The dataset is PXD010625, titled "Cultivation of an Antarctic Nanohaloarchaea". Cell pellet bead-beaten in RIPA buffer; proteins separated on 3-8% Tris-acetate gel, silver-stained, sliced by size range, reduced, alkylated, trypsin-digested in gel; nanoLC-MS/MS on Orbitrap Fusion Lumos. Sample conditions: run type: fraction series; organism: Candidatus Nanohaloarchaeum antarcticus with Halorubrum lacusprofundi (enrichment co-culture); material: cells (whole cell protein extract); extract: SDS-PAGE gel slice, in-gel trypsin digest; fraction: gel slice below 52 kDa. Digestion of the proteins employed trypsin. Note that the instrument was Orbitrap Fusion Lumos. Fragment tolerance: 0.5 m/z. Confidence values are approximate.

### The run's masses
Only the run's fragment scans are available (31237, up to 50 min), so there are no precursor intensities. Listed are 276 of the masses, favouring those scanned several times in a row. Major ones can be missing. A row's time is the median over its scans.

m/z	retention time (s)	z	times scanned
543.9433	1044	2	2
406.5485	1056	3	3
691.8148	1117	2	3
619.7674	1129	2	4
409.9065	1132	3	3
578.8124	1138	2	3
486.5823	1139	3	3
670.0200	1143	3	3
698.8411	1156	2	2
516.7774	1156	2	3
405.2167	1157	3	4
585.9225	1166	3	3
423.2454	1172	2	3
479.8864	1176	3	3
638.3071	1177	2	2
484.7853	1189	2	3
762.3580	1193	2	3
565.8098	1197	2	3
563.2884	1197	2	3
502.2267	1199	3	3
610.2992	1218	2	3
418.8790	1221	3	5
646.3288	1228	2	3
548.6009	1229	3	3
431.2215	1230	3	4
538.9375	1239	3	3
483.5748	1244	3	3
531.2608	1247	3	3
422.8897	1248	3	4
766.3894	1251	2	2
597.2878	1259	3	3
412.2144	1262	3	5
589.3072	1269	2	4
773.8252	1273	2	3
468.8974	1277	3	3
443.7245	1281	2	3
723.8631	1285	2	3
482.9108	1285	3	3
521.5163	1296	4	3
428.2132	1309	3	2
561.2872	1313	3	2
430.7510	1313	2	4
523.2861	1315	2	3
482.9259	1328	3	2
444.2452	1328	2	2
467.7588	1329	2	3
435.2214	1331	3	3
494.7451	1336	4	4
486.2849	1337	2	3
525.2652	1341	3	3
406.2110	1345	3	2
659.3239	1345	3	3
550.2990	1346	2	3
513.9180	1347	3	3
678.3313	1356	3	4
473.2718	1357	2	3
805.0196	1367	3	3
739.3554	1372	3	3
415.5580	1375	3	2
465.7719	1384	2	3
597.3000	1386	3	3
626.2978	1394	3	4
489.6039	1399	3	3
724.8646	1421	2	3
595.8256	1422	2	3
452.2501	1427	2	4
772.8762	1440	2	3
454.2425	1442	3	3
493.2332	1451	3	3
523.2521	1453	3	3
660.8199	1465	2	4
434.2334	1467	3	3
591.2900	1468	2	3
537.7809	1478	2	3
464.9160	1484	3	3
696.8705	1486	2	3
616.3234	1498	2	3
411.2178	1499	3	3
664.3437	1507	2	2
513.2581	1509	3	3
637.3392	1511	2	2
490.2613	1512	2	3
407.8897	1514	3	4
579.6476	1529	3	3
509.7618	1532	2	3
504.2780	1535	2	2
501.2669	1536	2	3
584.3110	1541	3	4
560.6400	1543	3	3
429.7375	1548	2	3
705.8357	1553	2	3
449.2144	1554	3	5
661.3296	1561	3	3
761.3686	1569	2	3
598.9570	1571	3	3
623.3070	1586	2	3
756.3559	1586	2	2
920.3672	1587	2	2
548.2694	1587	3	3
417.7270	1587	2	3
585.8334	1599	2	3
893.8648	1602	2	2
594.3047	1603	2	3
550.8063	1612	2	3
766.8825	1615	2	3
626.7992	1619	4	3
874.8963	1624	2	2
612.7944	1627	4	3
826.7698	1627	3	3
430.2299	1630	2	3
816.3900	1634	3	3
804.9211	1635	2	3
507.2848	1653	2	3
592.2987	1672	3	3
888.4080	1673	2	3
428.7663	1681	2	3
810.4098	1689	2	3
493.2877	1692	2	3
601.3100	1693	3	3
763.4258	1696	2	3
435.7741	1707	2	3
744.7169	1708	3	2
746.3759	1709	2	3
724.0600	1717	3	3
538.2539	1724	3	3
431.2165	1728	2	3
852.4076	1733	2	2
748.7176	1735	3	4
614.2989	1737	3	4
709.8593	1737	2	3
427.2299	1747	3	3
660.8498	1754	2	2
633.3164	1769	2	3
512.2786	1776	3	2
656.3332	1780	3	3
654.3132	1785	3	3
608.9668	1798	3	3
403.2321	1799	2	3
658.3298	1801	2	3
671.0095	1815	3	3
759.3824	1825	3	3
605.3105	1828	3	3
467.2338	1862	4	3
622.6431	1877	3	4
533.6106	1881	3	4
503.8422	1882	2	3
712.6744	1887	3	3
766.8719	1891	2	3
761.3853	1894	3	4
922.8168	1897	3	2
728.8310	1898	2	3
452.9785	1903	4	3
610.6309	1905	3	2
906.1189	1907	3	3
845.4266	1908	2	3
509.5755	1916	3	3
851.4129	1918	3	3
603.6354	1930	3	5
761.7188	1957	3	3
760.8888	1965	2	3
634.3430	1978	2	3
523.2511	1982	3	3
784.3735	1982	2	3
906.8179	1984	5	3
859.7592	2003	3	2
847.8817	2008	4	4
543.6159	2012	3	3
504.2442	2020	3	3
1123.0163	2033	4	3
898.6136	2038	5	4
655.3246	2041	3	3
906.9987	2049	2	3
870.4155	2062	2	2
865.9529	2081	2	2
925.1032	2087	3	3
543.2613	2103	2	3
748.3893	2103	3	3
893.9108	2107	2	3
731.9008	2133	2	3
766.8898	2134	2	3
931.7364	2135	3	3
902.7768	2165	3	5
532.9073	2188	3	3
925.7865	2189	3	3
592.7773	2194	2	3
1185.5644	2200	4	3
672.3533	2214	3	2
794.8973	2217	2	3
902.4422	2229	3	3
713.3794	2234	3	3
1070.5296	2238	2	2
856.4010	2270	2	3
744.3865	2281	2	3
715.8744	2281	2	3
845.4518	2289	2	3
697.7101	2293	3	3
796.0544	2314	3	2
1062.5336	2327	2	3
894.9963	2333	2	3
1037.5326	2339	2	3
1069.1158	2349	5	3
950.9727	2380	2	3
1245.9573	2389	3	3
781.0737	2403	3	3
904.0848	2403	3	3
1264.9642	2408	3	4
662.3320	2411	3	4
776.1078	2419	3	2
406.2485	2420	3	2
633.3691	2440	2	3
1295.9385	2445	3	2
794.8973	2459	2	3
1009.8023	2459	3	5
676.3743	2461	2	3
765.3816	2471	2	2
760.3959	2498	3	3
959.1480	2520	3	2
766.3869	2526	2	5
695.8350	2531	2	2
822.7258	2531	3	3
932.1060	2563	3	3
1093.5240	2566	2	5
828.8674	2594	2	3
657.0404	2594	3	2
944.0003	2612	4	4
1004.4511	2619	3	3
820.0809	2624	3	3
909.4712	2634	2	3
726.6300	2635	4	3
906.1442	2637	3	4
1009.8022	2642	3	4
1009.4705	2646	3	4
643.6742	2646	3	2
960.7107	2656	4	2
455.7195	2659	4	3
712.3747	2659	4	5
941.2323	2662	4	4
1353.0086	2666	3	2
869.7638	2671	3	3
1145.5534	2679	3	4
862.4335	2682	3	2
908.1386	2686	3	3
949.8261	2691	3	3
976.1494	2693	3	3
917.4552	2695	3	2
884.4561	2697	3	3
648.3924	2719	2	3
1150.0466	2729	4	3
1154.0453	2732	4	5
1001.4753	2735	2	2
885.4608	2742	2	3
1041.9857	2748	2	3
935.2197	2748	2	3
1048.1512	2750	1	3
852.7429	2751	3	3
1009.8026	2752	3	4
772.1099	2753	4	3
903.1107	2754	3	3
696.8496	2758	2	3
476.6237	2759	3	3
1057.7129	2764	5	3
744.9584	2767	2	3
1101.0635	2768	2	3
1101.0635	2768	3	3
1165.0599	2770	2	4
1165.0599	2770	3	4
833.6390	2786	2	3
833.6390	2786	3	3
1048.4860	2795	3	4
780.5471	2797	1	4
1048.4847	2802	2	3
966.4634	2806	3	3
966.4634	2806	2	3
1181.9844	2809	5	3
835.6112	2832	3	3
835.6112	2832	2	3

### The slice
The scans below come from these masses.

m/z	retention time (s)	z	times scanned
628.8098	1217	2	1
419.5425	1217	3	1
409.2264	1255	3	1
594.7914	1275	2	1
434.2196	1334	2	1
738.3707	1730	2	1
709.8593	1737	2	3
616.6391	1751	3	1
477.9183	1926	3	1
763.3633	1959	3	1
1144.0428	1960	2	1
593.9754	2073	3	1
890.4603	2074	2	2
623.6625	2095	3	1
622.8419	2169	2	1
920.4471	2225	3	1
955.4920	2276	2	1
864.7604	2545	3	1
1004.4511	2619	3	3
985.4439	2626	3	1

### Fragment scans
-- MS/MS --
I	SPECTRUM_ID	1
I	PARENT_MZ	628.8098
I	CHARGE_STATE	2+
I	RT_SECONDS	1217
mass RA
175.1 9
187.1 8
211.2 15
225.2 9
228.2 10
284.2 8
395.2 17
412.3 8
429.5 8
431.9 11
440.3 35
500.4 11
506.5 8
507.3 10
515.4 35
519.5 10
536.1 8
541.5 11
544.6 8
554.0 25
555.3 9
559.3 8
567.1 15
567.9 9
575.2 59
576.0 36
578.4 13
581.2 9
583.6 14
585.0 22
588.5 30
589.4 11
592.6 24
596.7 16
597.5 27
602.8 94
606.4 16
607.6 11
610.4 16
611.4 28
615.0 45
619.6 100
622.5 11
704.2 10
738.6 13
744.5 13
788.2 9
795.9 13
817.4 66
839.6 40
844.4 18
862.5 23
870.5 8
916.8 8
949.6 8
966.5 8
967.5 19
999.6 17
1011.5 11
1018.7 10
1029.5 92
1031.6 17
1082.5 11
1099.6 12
Proposed sequence: ARPDGHVEGYR
Chance of being right: 0.90
Assignments:
175.1 → y1
395.2 → y3
817.4 → y7
1029.5 → y9
515.4 → y9(2+)
228.2 → b2
440.3 → b4
862.5 → b8
431.9 → b8(2+)
1082.5 → b10
507.3 → y4-NH3
211.2 → b2-NH3
844.4 → b8-H2O
412.3 → a4
606.4 → a6 or y5-NH3
619.6 → prec-H2O(2+)

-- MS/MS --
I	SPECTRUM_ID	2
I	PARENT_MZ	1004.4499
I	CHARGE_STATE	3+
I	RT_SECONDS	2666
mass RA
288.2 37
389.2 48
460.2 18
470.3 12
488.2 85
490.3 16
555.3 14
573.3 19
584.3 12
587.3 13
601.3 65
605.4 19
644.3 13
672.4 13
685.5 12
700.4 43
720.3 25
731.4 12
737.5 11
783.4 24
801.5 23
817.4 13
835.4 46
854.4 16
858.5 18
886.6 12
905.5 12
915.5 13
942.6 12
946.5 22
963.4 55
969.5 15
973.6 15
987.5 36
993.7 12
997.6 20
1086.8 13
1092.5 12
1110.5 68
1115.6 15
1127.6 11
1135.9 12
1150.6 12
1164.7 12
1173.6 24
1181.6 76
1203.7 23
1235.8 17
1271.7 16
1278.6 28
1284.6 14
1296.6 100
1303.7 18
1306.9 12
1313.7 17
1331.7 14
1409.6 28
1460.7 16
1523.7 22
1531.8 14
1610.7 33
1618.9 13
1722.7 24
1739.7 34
Proposed sequence: [Carbamidomethyl]-TDDVLVTADWVESNLDAFQDDDSDLR
Chance of being right: 0.70
Other candidates: something unlisted [0.30]
Assignments:
288.2 → y2
490.3 → y4
605.4 → y5
720.3 → y6
835.4 → y7
963.4 → y8
1110.5 → y9
1181.6 → y10
1296.6 → y11
1409.6 → y12
1523.7 → y13
1610.7 → y14
1739.7 → y15
389.2 → b3
488.2 → b4
601.3 → b5
700.4 → b6
801.5 → b7
987.5 → b9
1173.6 → b10
858.5 → b15(2+)
817.4 → y7-H2O
1092.5 → y9-H2O
1278.6 → y11-H2O
1722.7 → y15-NH3
470.3 → b4-H2O
783.4 → b7-H2O
854.4 → b8-H2O
969.5 → b9-H2O
942.6 → b17-H2O(2+)
460.2 → a4
573.3 → a5
672.4 → a6
587.3 → y5-H2O or b10(2+)

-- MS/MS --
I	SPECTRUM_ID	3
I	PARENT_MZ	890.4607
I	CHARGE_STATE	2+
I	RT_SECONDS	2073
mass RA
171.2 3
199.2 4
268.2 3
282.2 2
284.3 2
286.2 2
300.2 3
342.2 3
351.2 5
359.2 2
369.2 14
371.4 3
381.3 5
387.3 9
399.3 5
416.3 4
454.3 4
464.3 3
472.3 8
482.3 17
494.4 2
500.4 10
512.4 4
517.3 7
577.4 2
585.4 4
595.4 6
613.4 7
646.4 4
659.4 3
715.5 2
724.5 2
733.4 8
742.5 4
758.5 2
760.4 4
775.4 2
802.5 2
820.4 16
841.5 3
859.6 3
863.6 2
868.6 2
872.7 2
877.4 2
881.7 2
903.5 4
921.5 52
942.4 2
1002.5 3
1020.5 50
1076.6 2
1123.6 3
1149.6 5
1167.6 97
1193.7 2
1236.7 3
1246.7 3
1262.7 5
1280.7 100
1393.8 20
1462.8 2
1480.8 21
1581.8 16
Proposed sequence: TPTSILFVTSSETGPSR
Chance of being right: 0.99
Assignments:
416.3 → y4
517.3 → y5
646.4 → y6
733.4 → y7
820.4 → y8
921.5 → y9
1020.5 → y10
1167.6 → y11
1280.7 → y12
1393.8 → y13
1480.8 → y14
1581.8 → y15
199.2 → b2
300.2 → b3
387.3 → b4
500.4 → b5
613.4 → b6
760.4 → b7
859.6 → b8
342.2 → y3-NH3
399.3 → y4-NH3
802.5 → y8-H2O
903.5 → y9-H2O
1002.5 → y10-H2O
1149.6 → y11-H2O
1262.7 → y12-H2O
1462.8 → y14-H2O
282.2 → b3-H2O
369.2 → b4-H2O
482.3 → b5-H2O
595.4 → b6-H2O
742.5 → b7-H2O
841.5 → b8-H2O
1246.7 → b12-NH3
171.2 → a2
472.3 → a5
585.4 → a6

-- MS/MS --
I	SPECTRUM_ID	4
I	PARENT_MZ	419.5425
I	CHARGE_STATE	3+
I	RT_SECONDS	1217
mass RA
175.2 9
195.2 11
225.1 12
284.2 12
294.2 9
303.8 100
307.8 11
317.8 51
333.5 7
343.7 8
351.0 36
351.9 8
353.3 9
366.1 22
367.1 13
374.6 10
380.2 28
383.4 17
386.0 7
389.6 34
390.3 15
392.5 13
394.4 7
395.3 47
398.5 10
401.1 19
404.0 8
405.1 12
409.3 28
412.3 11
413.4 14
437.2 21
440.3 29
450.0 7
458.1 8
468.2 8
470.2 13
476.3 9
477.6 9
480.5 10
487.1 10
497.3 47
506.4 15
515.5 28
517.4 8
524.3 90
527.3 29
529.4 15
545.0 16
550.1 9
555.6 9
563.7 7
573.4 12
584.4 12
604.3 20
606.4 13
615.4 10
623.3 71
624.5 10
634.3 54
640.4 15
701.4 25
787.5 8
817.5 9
The same neutral mass as scan 1, at another charge and at about the same time. Shared peaks include scan 1's b4, y1, y3, y7 and y9(2+).
Proposed sequence: ARPDGHVEGYR
Chance of being right: 0.99
Assignments:
175.2 → y1
395.3 → y3
524.3 → y4
623.3 → y5
817.5 → y7
409.3 → y7(2+)
515.5 → y9(2+)
440.3 → b4
497.3 → b5
634.3 → b6
317.8 → b6(2+)
624.5 → y5 isotope

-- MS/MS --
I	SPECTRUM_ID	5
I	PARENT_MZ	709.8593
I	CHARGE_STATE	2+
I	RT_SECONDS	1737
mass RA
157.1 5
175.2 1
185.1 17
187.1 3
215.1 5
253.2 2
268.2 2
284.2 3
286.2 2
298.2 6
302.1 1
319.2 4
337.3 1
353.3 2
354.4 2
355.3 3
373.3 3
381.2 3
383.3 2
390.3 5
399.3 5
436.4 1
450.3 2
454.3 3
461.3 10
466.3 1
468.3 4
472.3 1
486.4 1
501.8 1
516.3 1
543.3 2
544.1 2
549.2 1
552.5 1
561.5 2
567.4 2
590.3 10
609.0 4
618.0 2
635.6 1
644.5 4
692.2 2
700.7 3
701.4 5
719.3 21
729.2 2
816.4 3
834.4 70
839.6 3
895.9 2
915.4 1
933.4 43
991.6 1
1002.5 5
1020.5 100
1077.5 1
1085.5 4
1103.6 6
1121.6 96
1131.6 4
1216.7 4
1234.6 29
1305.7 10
Proposed sequence: LALTSVDEEAAGSR
Chance of being right: 0.99
Assignments:
175.2 → y1
319.2 → y3
390.3 → y4
461.3 → y5
590.3 → y6
719.3 → y7
834.4 → y8
933.4 → y9
1020.5 → y10
1121.6 → y11
1234.6 → y12
1305.7 → y13
185.1 → b2
298.2 → b3
399.3 → b4
373.3 → y4-NH3
816.4 → y8-H2O
1002.5 → y10-H2O
1103.6 → y11-H2O
609.0 → y12-H2O(2+)
381.2 → b4-H2O
468.3 → b5-H2O
567.4 → b6-H2O

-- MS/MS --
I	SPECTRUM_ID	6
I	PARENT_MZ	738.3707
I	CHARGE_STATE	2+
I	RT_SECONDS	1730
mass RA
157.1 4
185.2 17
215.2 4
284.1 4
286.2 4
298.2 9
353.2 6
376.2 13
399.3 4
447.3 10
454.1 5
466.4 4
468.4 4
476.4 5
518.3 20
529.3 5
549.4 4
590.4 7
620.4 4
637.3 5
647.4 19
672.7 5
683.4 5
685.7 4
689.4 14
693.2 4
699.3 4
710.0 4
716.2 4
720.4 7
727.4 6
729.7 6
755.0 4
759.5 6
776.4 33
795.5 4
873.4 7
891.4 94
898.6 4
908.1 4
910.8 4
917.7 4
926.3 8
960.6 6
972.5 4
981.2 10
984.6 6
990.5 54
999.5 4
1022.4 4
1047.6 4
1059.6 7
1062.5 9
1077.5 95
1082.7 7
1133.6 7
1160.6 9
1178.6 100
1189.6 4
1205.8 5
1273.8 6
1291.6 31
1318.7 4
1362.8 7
Proposed sequence: unknown

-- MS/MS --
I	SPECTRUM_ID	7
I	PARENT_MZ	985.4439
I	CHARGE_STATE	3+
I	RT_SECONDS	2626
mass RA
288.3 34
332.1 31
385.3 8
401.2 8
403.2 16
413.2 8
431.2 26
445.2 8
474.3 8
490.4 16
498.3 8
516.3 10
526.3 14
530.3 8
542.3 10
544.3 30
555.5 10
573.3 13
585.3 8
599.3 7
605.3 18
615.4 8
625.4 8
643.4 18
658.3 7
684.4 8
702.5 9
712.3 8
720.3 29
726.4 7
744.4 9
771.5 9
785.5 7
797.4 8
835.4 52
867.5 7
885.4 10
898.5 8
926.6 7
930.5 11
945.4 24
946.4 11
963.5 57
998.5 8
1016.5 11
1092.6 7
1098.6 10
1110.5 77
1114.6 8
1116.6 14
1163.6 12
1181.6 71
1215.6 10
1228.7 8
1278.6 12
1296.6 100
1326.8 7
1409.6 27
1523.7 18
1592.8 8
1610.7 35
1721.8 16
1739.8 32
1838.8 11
Proposed sequence: TDDVLVTADWVESNLDAFQDDDSDLR
Chance of being right: 0.99
Assignments:
288.3 → y2
490.4 → y4
605.3 → y5
720.3 → y6
835.4 → y7
963.5 → y8
1110.5 → y9
1181.6 → y10
1296.6 → y11
1409.6 → y12
1523.7 → y13
1610.7 → y14
1739.8 → y15
1838.8 → y16
332.1 → b3
431.2 → b4
544.3 → b5
643.4 → b6
744.4 → b7
930.5 → b9
1116.6 → b10
1215.6 → b11
385.3 → y3-H2O
945.4 → y8-H2O
1092.6 → y9-H2O
1163.6 → y10-H2O
1278.6 → y11-H2O
1721.8 → y15-H2O
413.2 → b4-H2O
526.3 → b5-H2O
625.4 → b6-H2O
726.4 → b7-H2O
797.4 → b8-H2O
1098.6 → b10-H2O
1326.8 → b12-H2O
516.3 → a5
615.4 → a6
403.2 → y3 or a4

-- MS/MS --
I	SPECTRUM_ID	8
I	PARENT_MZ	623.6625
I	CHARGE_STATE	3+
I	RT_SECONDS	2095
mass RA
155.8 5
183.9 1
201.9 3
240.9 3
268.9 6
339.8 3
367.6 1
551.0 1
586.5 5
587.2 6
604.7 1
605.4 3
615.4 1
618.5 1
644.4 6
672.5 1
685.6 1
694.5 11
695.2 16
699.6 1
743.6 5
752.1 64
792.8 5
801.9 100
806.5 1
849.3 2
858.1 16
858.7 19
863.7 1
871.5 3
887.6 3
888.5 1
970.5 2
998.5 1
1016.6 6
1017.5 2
Proposed sequence: GPIVDTDALVSELRNNR
Chance of being right: 0.90
Assignments:
586.5 → y10(2+)
694.5 → y12(2+)
752.1 → y13(2+)
858.1 → y15(2+)
871.5 → y7-NH3
970.5 → y8-NH3
849.3 → y15-H2O(2+)

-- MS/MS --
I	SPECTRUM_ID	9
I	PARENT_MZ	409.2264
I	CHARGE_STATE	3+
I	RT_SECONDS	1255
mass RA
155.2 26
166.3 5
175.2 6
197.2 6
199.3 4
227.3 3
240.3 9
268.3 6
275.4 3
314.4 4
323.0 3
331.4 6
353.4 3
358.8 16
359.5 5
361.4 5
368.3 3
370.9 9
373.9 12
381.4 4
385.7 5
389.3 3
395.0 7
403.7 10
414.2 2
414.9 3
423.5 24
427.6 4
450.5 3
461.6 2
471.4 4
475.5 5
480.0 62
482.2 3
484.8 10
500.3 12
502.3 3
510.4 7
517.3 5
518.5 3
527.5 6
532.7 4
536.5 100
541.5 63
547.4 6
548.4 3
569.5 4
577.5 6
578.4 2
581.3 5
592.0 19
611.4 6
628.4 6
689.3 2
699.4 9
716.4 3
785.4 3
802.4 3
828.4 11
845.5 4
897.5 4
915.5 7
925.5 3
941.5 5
Proposed sequence: unknown

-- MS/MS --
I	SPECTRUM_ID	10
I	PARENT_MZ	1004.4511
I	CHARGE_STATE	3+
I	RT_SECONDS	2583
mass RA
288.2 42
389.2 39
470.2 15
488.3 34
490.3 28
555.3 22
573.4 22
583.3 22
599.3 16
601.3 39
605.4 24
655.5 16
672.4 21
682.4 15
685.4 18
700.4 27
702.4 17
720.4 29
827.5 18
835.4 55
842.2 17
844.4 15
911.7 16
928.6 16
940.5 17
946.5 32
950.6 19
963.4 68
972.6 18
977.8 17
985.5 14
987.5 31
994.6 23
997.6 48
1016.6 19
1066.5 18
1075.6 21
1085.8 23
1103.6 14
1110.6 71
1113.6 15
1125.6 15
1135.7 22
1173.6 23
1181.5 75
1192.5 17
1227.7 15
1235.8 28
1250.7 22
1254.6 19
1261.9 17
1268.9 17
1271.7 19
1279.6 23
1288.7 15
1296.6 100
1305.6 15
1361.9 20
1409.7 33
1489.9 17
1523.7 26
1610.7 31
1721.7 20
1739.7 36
Against scan 7, the neutral mass is about 57.02 Da heavier. The peaks in common include scan 7's y8, y9, y10, y11, y12, y13, y14 and y15. Moved by the same mass: scan 7's b3 to 389.2, b4 to 488.3, b5 to 601.3, b6 to 700.4, b9 to 987.5.
Proposed sequence: [Carbamidomethyl]-TDDVLVTADWVESNLDAFQDDDSDLR
Chance of being right: 0.50
Other candidates: TD[Carbamidomethyl]DVLVTADWVESNLDAFQDDDSDLR [0.10]; TDD[Carbamidomethyl]VLVTADWVESNLDAFQDDDSDLR [0.10]; something unlisted [0.30]
The doubt is over which residue is modified.
Assignments (best match):
288.2 → y2
490.3 → y4
605.4 → y5
720.4 → y6
835.4 → y7
963.4 → y8
1110.6 → y9
1181.5 → y10
1296.6 → y11
1409.7 → y12
1523.7 → y13
1610.7 → y14
1739.7 → y15
389.2 → b3
488.3 → b4
601.3 → b5
700.4 → b6
987.5 → b9
1173.6 → b10
1261.9 → b22(2+)
702.4 → y6-H2O
1279.6 → y11-NH3
1721.7 → y15-H2O
470.2 → b4-H2O
583.3 → b5-H2O
682.4 → b6-H2O
1254.6 → b11-H2O
573.4 → a5
672.4 → a6

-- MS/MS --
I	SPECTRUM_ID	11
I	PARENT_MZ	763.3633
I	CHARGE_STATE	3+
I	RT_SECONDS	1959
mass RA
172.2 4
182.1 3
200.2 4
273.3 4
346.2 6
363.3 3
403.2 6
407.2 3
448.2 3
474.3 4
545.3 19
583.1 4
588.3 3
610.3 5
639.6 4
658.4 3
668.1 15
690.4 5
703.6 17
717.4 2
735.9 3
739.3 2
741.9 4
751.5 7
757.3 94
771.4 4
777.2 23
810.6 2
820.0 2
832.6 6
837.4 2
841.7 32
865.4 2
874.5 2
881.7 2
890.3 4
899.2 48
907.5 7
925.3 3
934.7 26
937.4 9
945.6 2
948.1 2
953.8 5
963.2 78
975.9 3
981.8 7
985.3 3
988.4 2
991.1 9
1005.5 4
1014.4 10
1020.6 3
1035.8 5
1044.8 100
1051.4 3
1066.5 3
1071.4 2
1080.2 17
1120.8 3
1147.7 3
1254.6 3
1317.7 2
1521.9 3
Proposed sequence: QAYGADEFAGLRTPAESFGSGR at M+1
Chance of being right: 0.99
Assignments:
610.3 → y6
810.6 → y8
907.5 → y9
583.1 → y11(2+)
639.6 → y12(2+)
668.1 → y13(2+)
703.6 → y14(2+)
777.2 → y15(2+)
841.7 → y16(2+)
899.2 → y17(2+)
934.7 → y18(2+)
963.2 → y19(2+)
1044.8 → y20(2+)
1080.2 → y21(2+)
200.2 → b2
363.3 → b3
985.3 → b19(2+)
1317.7 → y13-NH3
346.2 → b3-NH3
403.2 → b4-NH3
474.3 → b5-NH3
588.3 → b6-H2O
717.4 → b7-H2O
865.4 → b8-NH3
172.2 → a2
757.3 → prec-H2O(3+)

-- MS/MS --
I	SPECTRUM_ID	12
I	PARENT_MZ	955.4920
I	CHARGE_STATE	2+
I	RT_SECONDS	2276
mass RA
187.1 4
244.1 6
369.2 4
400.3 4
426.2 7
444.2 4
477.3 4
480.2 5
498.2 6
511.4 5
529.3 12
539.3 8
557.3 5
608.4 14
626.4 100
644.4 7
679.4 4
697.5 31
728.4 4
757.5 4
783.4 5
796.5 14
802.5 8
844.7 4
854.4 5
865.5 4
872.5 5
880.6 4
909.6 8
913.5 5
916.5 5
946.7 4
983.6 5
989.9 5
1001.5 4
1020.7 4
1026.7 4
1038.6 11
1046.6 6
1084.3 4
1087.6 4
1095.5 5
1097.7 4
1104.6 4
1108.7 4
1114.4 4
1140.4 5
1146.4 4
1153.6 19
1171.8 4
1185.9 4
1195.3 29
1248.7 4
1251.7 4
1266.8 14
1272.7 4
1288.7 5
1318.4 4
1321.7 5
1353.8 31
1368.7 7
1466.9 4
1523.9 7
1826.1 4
Proposed sequence: EAGEGLSLDELVAPPDGLK
Chance of being right: 0.99
Assignments:
529.3 → y5
626.4 → y6
697.5 → y7
796.5 → y8
909.6 → y9
1038.6 → y10
1153.6 → y11
1266.8 → y12
1353.8 → y13
1466.9 → y14
1523.9 → y15
444.2 → b5
557.3 → b6
644.4 → b7
757.5 → b8
872.5 → b9
1001.5 → b10
608.4 → y6-H2O
679.4 → y7-H2O
1020.7 → y10-H2O
1248.7 → y12-H2O
369.2 → b4-H2O
426.2 → b5-H2O
539.3 → b6-H2O
854.4 → b9-H2O
983.6 → b10-H2O
946.7 → prec-H2O(2+)

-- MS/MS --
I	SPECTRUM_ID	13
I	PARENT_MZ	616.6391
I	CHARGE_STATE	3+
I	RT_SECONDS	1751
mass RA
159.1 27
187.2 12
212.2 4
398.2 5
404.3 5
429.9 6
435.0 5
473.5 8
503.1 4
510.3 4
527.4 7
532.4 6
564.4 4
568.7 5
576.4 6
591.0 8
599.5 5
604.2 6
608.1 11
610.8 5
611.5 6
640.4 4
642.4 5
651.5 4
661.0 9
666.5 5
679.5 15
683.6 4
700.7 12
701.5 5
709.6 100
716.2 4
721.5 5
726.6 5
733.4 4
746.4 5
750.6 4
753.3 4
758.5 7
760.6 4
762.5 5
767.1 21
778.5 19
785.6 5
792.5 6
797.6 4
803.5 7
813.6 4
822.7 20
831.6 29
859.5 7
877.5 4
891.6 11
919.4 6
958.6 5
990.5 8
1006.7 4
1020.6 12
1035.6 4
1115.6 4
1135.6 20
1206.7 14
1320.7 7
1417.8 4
Proposed sequence: SVEDPNADEIVFKEGAK
Chance of being right: 0.99
Assignments:
404.3 → y4
532.4 → y5
679.5 → y6
778.5 → y7
891.6 → y8
1020.6 → y9
1135.6 → y10
1206.7 → y11
1320.7 → y12
661.0 → y12(2+)
1417.8 → y13
709.6 → y13(2+)
473.5 → y13(3+)
767.1 → y14(2+)
831.6 → y15(2+)
187.2 → b2
642.4 → b6
700.7 → y13-H2O(2+)
822.7 → y15-H2O(2+)
510.3 → b5-H2O
576.4 → b11-H2O(2+)
159.1 → a2

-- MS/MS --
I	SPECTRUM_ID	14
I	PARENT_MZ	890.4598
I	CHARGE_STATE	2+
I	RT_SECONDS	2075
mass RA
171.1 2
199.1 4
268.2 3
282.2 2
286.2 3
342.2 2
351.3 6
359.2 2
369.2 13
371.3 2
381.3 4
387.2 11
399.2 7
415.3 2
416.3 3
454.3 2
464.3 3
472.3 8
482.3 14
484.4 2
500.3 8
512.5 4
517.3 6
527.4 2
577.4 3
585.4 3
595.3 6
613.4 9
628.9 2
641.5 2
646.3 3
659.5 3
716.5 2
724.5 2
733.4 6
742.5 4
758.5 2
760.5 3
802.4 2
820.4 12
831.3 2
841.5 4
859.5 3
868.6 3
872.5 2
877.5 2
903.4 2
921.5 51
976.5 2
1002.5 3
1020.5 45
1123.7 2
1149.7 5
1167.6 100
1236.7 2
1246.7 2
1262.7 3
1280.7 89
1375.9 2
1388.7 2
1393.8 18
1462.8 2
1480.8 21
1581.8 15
Same precursor as scan 3 and at about the same time. The peaks in common include scan 3's y8, y9, y10, y11, y12, y13, y14 and y15.
Proposed sequence: TPTSILFVTSSETGPSR
Chance of being right: 0.99
Assignments:
416.3 → y4
517.3 → y5
646.3 → y6
733.4 → y7
820.4 → y8
921.5 → y9
1020.5 → y10
1167.6 → y11
1280.7 → y12
1393.8 → y13
1480.8 → y14
1581.8 → y15
199.1 → b2
387.2 → b4
500.3 → b5
613.4 → b6
760.5 → b7
859.5 → b8
342.2 → y3-NH3
399.2 → y4-NH3
802.4 → y8-H2O
903.4 → y9-H2O
1002.5 → y10-H2O
1149.7 → y11-H2O
1262.7 → y12-H2O
1462.8 → y14-H2O
282.2 → b3-H2O
369.2 → b4-H2O
482.3 → b5-H2O
595.3 → b6-H2O
742.5 → b7-H2O
841.5 → b8-H2O
171.1 → a2
472.3 → a5
585.4 → a6

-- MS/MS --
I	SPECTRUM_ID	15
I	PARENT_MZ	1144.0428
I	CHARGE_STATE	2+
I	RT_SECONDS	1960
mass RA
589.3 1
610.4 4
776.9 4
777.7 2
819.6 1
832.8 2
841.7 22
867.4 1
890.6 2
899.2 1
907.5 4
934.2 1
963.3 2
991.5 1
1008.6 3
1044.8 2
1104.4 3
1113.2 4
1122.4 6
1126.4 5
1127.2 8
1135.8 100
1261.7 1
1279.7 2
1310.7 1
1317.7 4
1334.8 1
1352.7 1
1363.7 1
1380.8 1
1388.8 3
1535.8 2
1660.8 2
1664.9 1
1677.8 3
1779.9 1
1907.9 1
Proposed sequence: QAYGADEFAGLRTPAESFGSGR
Chance of being right: 0.90
Assignments:
610.4 → y6
907.5 → y9
1008.6 → y10
776.9 → y15(2+)
841.7 → y16(2+)
1044.8 → y20(2+)
1279.7 → b12
1380.8 → b13
1677.8 → b16
1317.7 → y13-NH3
1388.8 → y14-NH3
1535.8 → y15-NH3
589.3 → b6-NH3
1261.7 → b12-H2O
1363.7 → b13-NH3
1660.8 → b16-NH3

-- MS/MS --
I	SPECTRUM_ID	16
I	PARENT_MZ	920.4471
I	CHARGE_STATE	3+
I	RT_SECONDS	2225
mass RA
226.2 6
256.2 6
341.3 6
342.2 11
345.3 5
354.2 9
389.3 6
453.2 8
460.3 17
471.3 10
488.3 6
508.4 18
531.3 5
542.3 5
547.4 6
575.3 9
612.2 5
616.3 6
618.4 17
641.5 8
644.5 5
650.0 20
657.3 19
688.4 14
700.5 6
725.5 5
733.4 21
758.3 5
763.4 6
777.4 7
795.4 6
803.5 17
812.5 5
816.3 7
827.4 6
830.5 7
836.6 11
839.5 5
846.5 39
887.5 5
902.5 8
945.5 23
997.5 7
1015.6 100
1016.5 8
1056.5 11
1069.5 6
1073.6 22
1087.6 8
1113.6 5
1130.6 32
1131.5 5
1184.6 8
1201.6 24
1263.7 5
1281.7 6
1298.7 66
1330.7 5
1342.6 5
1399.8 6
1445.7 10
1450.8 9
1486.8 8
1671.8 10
Proposed sequence: IAALFGAGEADDAASTPQQVLDASDVAR
Chance of being right: 0.90
Assignments:
345.3 → y3
460.3 → y4
547.4 → y5
618.4 → y6
733.4 → y7
846.5 → y8
945.5 → y9
1073.6 → y10
1201.6 → y11
1298.7 → y12
650.0 → y12(2+)
1399.8 → y13
700.5 → y13(2+)
1486.8 → y14
256.2 → b3
644.5 → b7
830.5 → b9
1056.5 → y10-NH3
1281.7 → y12-NH3
812.5 → b9-H2O
1342.6 → b15-H2O
341.3 → a4

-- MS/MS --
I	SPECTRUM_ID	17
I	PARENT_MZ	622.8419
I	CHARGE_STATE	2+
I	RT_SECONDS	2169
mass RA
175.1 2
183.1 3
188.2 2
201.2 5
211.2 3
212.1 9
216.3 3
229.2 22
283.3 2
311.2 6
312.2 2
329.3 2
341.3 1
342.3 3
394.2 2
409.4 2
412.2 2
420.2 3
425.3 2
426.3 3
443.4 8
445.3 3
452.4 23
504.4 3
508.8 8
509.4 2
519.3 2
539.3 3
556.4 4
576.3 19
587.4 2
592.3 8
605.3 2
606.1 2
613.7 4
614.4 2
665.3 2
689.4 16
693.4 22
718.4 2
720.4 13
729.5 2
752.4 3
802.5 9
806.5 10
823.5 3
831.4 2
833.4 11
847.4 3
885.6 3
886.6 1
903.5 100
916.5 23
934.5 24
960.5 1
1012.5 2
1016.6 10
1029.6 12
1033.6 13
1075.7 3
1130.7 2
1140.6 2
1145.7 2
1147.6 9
Proposed sequence: NTLNLLGVMNR
Chance of being right: 0.99
Assignments:
175.1 → y1
420.2 → y3
519.3 → y4
576.3 → y5
689.4 → y6
802.5 → y7
916.5 → y8
1029.6 → y9
216.3 → b2
329.3 → b3
443.4 → b4
556.4 → b5
311.2 → b3-H2O
425.3 → b4-H2O
426.3 → b4-NH3
539.3 → b5-NH3
188.2 → a2

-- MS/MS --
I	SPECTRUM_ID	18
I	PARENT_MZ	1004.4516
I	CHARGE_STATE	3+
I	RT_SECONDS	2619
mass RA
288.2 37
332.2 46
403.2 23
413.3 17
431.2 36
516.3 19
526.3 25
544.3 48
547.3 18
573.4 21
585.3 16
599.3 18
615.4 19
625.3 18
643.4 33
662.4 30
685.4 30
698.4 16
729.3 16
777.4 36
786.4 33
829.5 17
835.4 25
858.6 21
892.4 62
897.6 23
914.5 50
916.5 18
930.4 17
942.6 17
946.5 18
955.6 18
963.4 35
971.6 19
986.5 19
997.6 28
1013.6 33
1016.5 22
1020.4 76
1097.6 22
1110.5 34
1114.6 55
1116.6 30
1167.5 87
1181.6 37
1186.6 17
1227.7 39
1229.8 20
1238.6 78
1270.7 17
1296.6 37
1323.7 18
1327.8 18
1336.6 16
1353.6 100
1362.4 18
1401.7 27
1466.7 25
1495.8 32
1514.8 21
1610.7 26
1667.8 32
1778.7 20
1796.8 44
Proposed sequence: TDDVLVTADWVESNLDAFQDDDSD[Carbamidomethyl]LR
Chance of being right: 0.40
Other candidates: TDDVLVTADWVESNLDAFQDDD[Carbamidomethyl]SDLR [0.25]; TDDVLVTADWVESNLDAFQDD[Carbamidomethyl]DSDLR [0.05]; something unlisted [0.30]
The doubt is over which residue is modified.
Assignments (best match):
288.2 → y2
547.3 → y4
662.4 → y5
777.4 → y6
892.4 → y7
1020.4 → y8
1167.5 → y9
1238.6 → y10
1353.6 → y11
1466.7 → y12
1667.8 → y14
1796.8 → y15
332.2 → b3
431.2 → b4
544.3 → b5
643.4 → b6
930.4 → b9
1116.6 → b10
1336.6 → y11-NH3
413.3 → b4-H2O
526.3 → b5-H2O
625.3 → b6-H2O
403.2 → a4
516.3 → a5

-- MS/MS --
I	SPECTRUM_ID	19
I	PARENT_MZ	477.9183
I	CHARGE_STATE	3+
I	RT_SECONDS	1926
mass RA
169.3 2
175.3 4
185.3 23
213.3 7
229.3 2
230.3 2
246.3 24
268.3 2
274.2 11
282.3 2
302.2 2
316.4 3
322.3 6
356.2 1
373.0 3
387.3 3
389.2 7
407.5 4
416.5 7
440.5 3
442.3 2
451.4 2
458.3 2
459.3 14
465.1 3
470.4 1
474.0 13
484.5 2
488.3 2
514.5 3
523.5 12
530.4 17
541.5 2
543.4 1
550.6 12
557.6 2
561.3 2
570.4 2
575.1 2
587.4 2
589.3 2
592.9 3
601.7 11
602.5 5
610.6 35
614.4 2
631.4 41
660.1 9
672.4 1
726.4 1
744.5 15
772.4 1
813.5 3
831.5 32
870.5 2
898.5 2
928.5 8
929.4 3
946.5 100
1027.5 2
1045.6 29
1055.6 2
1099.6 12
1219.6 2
Proposed sequence: LLC[Carbamidomethyl]VDSLTAHFR
Chance of being right: 0.98
Assignments:
175.3 → y1
322.3 → y2
459.3 → y3
530.4 → y4
631.4 → y5
744.5 → y6
373.0 → y6(2+)
831.5 → y7
416.5 → y7(2+)
946.5 → y8
474.0 → y8(2+)
1045.6 → y9
523.5 → y9(2+)
660.1 → y11(2+)
387.3 → b3
614.4 → y5-NH3
407.5 → y7-H2O(2+)
514.5 → y9-H2O(2+)

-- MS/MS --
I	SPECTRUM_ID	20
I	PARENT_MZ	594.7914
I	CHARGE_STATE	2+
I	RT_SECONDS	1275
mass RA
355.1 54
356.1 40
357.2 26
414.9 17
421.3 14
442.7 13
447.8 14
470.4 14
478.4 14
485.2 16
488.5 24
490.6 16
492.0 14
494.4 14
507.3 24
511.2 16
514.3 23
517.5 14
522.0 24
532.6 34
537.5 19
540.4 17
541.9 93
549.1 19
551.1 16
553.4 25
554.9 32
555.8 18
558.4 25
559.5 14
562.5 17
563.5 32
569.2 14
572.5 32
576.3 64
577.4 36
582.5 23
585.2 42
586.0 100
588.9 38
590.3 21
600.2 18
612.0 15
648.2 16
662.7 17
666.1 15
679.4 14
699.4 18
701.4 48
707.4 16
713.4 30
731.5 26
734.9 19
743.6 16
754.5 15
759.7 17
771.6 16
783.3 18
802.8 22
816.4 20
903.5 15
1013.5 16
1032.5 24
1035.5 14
Proposed sequence: RHYEDLAER
Chance of being right: 0.45
Other candidates: something unlisted [0.55]
Assignments:
488.5 → y4
1032.5 → y8
701.4 → b5
586.0 → prec-H2O(2+)

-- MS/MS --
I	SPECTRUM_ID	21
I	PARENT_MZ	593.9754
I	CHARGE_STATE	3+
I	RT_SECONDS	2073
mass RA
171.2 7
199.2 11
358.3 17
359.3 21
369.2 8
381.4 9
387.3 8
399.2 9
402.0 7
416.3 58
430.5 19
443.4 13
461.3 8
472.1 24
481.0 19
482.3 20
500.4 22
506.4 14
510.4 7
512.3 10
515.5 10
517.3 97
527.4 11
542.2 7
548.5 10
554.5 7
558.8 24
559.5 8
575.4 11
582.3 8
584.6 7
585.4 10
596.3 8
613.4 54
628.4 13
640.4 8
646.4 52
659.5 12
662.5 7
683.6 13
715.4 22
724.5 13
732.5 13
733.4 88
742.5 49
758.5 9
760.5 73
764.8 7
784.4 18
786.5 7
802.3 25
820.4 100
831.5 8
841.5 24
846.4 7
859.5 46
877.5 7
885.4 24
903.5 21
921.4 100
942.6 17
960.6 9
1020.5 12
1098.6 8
The same neutral mass as scan 14, at another charge and at about the same time. Recurring here: scan 14's b8, y4, y5, y6, y7, y8, y9 and y10.
Proposed sequence: TPTSILFVTSSETGPSR
Chance of being right: 0.99
Assignments:
359.3 → y3
416.3 → y4
517.3 → y5
646.4 → y6
733.4 → y7
820.4 → y8
921.4 → y9
461.3 → y9(2+)
1020.5 → y10
584.6 → y11(2+)
199.2 → b2
387.3 → b4
500.4 → b5
613.4 → b6
760.5 → b7
859.5 → b8
430.5 → b8(2+)
960.6 → b9
481.0 → b9(2+)
399.2 → y4-NH3
628.4 → y6-H2O
715.4 → y7-H2O
903.5 → y9-H2O
575.4 → y11-H2O(2+)
369.2 → b4-H2O
482.3 → b5-H2O
742.5 → b7-H2O
841.5 → b8-H2O
942.6 → b9-H2O
515.5 → b10-H2O(2+)
558.8 → b11-H2O(2+)
171.2 → a2
585.4 → a6

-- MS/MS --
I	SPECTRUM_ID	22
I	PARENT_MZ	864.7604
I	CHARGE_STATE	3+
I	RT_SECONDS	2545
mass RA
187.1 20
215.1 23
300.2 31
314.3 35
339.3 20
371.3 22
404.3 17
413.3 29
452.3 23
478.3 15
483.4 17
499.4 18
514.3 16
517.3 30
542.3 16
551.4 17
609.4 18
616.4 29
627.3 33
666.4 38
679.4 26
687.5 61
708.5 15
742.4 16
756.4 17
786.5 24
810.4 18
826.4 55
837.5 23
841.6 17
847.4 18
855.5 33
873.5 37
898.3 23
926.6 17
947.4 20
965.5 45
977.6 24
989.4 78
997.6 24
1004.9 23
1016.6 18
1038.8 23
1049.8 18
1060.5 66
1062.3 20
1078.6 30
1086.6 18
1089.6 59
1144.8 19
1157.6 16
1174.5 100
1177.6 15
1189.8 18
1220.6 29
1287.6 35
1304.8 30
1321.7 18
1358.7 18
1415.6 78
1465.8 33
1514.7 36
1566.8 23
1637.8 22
Proposed sequence: DALAQQPLQIVGAINAYC[Carbamidomethyl]GMMAEK
Chance of being right: 0.99
Assignments:
478.3 → y4
666.4 → y6
826.4 → y7
989.4 → y8
1060.5 → y9
1174.5 → y10
1287.6 → y11
1358.7 → y12
1415.6 → y13
708.5 → y13(2+)
1514.7 → y14
187.1 → b2
300.2 → b3
371.3 → b4
499.4 → b5
627.3 → b6
314.3 → b6(2+)
837.5 → b8
965.5 → b9
483.4 → b9(2+)
1078.6 → b10
1177.6 → b11
1038.8 → y19-H2O(2+)
609.4 → y5 or b6-H2O

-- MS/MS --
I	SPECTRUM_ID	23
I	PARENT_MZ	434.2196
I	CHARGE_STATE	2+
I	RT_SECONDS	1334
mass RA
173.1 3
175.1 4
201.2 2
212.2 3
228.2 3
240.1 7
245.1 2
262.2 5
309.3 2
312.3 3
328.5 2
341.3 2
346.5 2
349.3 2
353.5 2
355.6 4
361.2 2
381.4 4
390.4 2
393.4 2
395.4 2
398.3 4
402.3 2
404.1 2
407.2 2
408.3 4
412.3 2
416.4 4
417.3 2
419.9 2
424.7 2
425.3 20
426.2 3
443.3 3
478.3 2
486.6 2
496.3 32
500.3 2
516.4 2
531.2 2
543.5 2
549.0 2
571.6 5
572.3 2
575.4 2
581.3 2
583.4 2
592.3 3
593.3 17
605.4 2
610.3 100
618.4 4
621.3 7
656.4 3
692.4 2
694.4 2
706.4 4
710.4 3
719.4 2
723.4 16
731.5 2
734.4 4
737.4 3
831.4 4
Proposed sequence: GLSGGFSSR
Chance of being right: 0.65
Other candidates: GSLGGFSSR [0.05]; something unlisted [0.30]
Two adjacent residues could be the other way round.
Assignments (best match):
175.1 → y1
262.2 → y2
496.3 → y4
610.3 → y6
245.1 → y2-NH3
592.3 → y6-H2O
593.3 → y6-NH3
240.1 → b3-H2O
425.3 → prec-H2O(2+)

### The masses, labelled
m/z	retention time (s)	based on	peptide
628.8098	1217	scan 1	ARPDGHVEGYR
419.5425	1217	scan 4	ARPDGHVEGYR
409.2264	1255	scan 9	unassigned
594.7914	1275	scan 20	RHYEDLAER (only a guess)
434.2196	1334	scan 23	GLSGGFSSR (uncertain)
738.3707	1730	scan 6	unassigned
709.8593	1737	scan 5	LALTSVDEEAAGSR
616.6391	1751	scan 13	SVEDPNADEIVFKEGAK
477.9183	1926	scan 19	LLC[Carbamidomethyl]VDSLTAHFR
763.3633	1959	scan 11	QAYGADEFAGLRTPAESFGSGR at M+1
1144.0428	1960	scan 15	QAYGADEFAGLRTPAESFGSGR
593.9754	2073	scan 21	TPTSILFVTSSETGPSR
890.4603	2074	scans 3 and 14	TPTSILFVTSSETGPSR
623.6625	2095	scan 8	GPIVDTDALVSELRNNR
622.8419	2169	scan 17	NTLNLLGVMNR
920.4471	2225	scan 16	IAALFGAGEADDAASTPQQVLDASDVAR
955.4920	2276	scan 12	EAGEGLSLDELVAPPDGLK
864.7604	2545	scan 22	DALAQQPLQIVGAINAYC[Carbamidomethyl]GMMAEK
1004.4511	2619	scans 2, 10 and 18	[Carbamidomethyl]-TDDVLVTADWVESNLDAFQDDDSDLR (uncertain)
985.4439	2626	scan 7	TDDVLVTADWVESNLDAFQDDDSDLR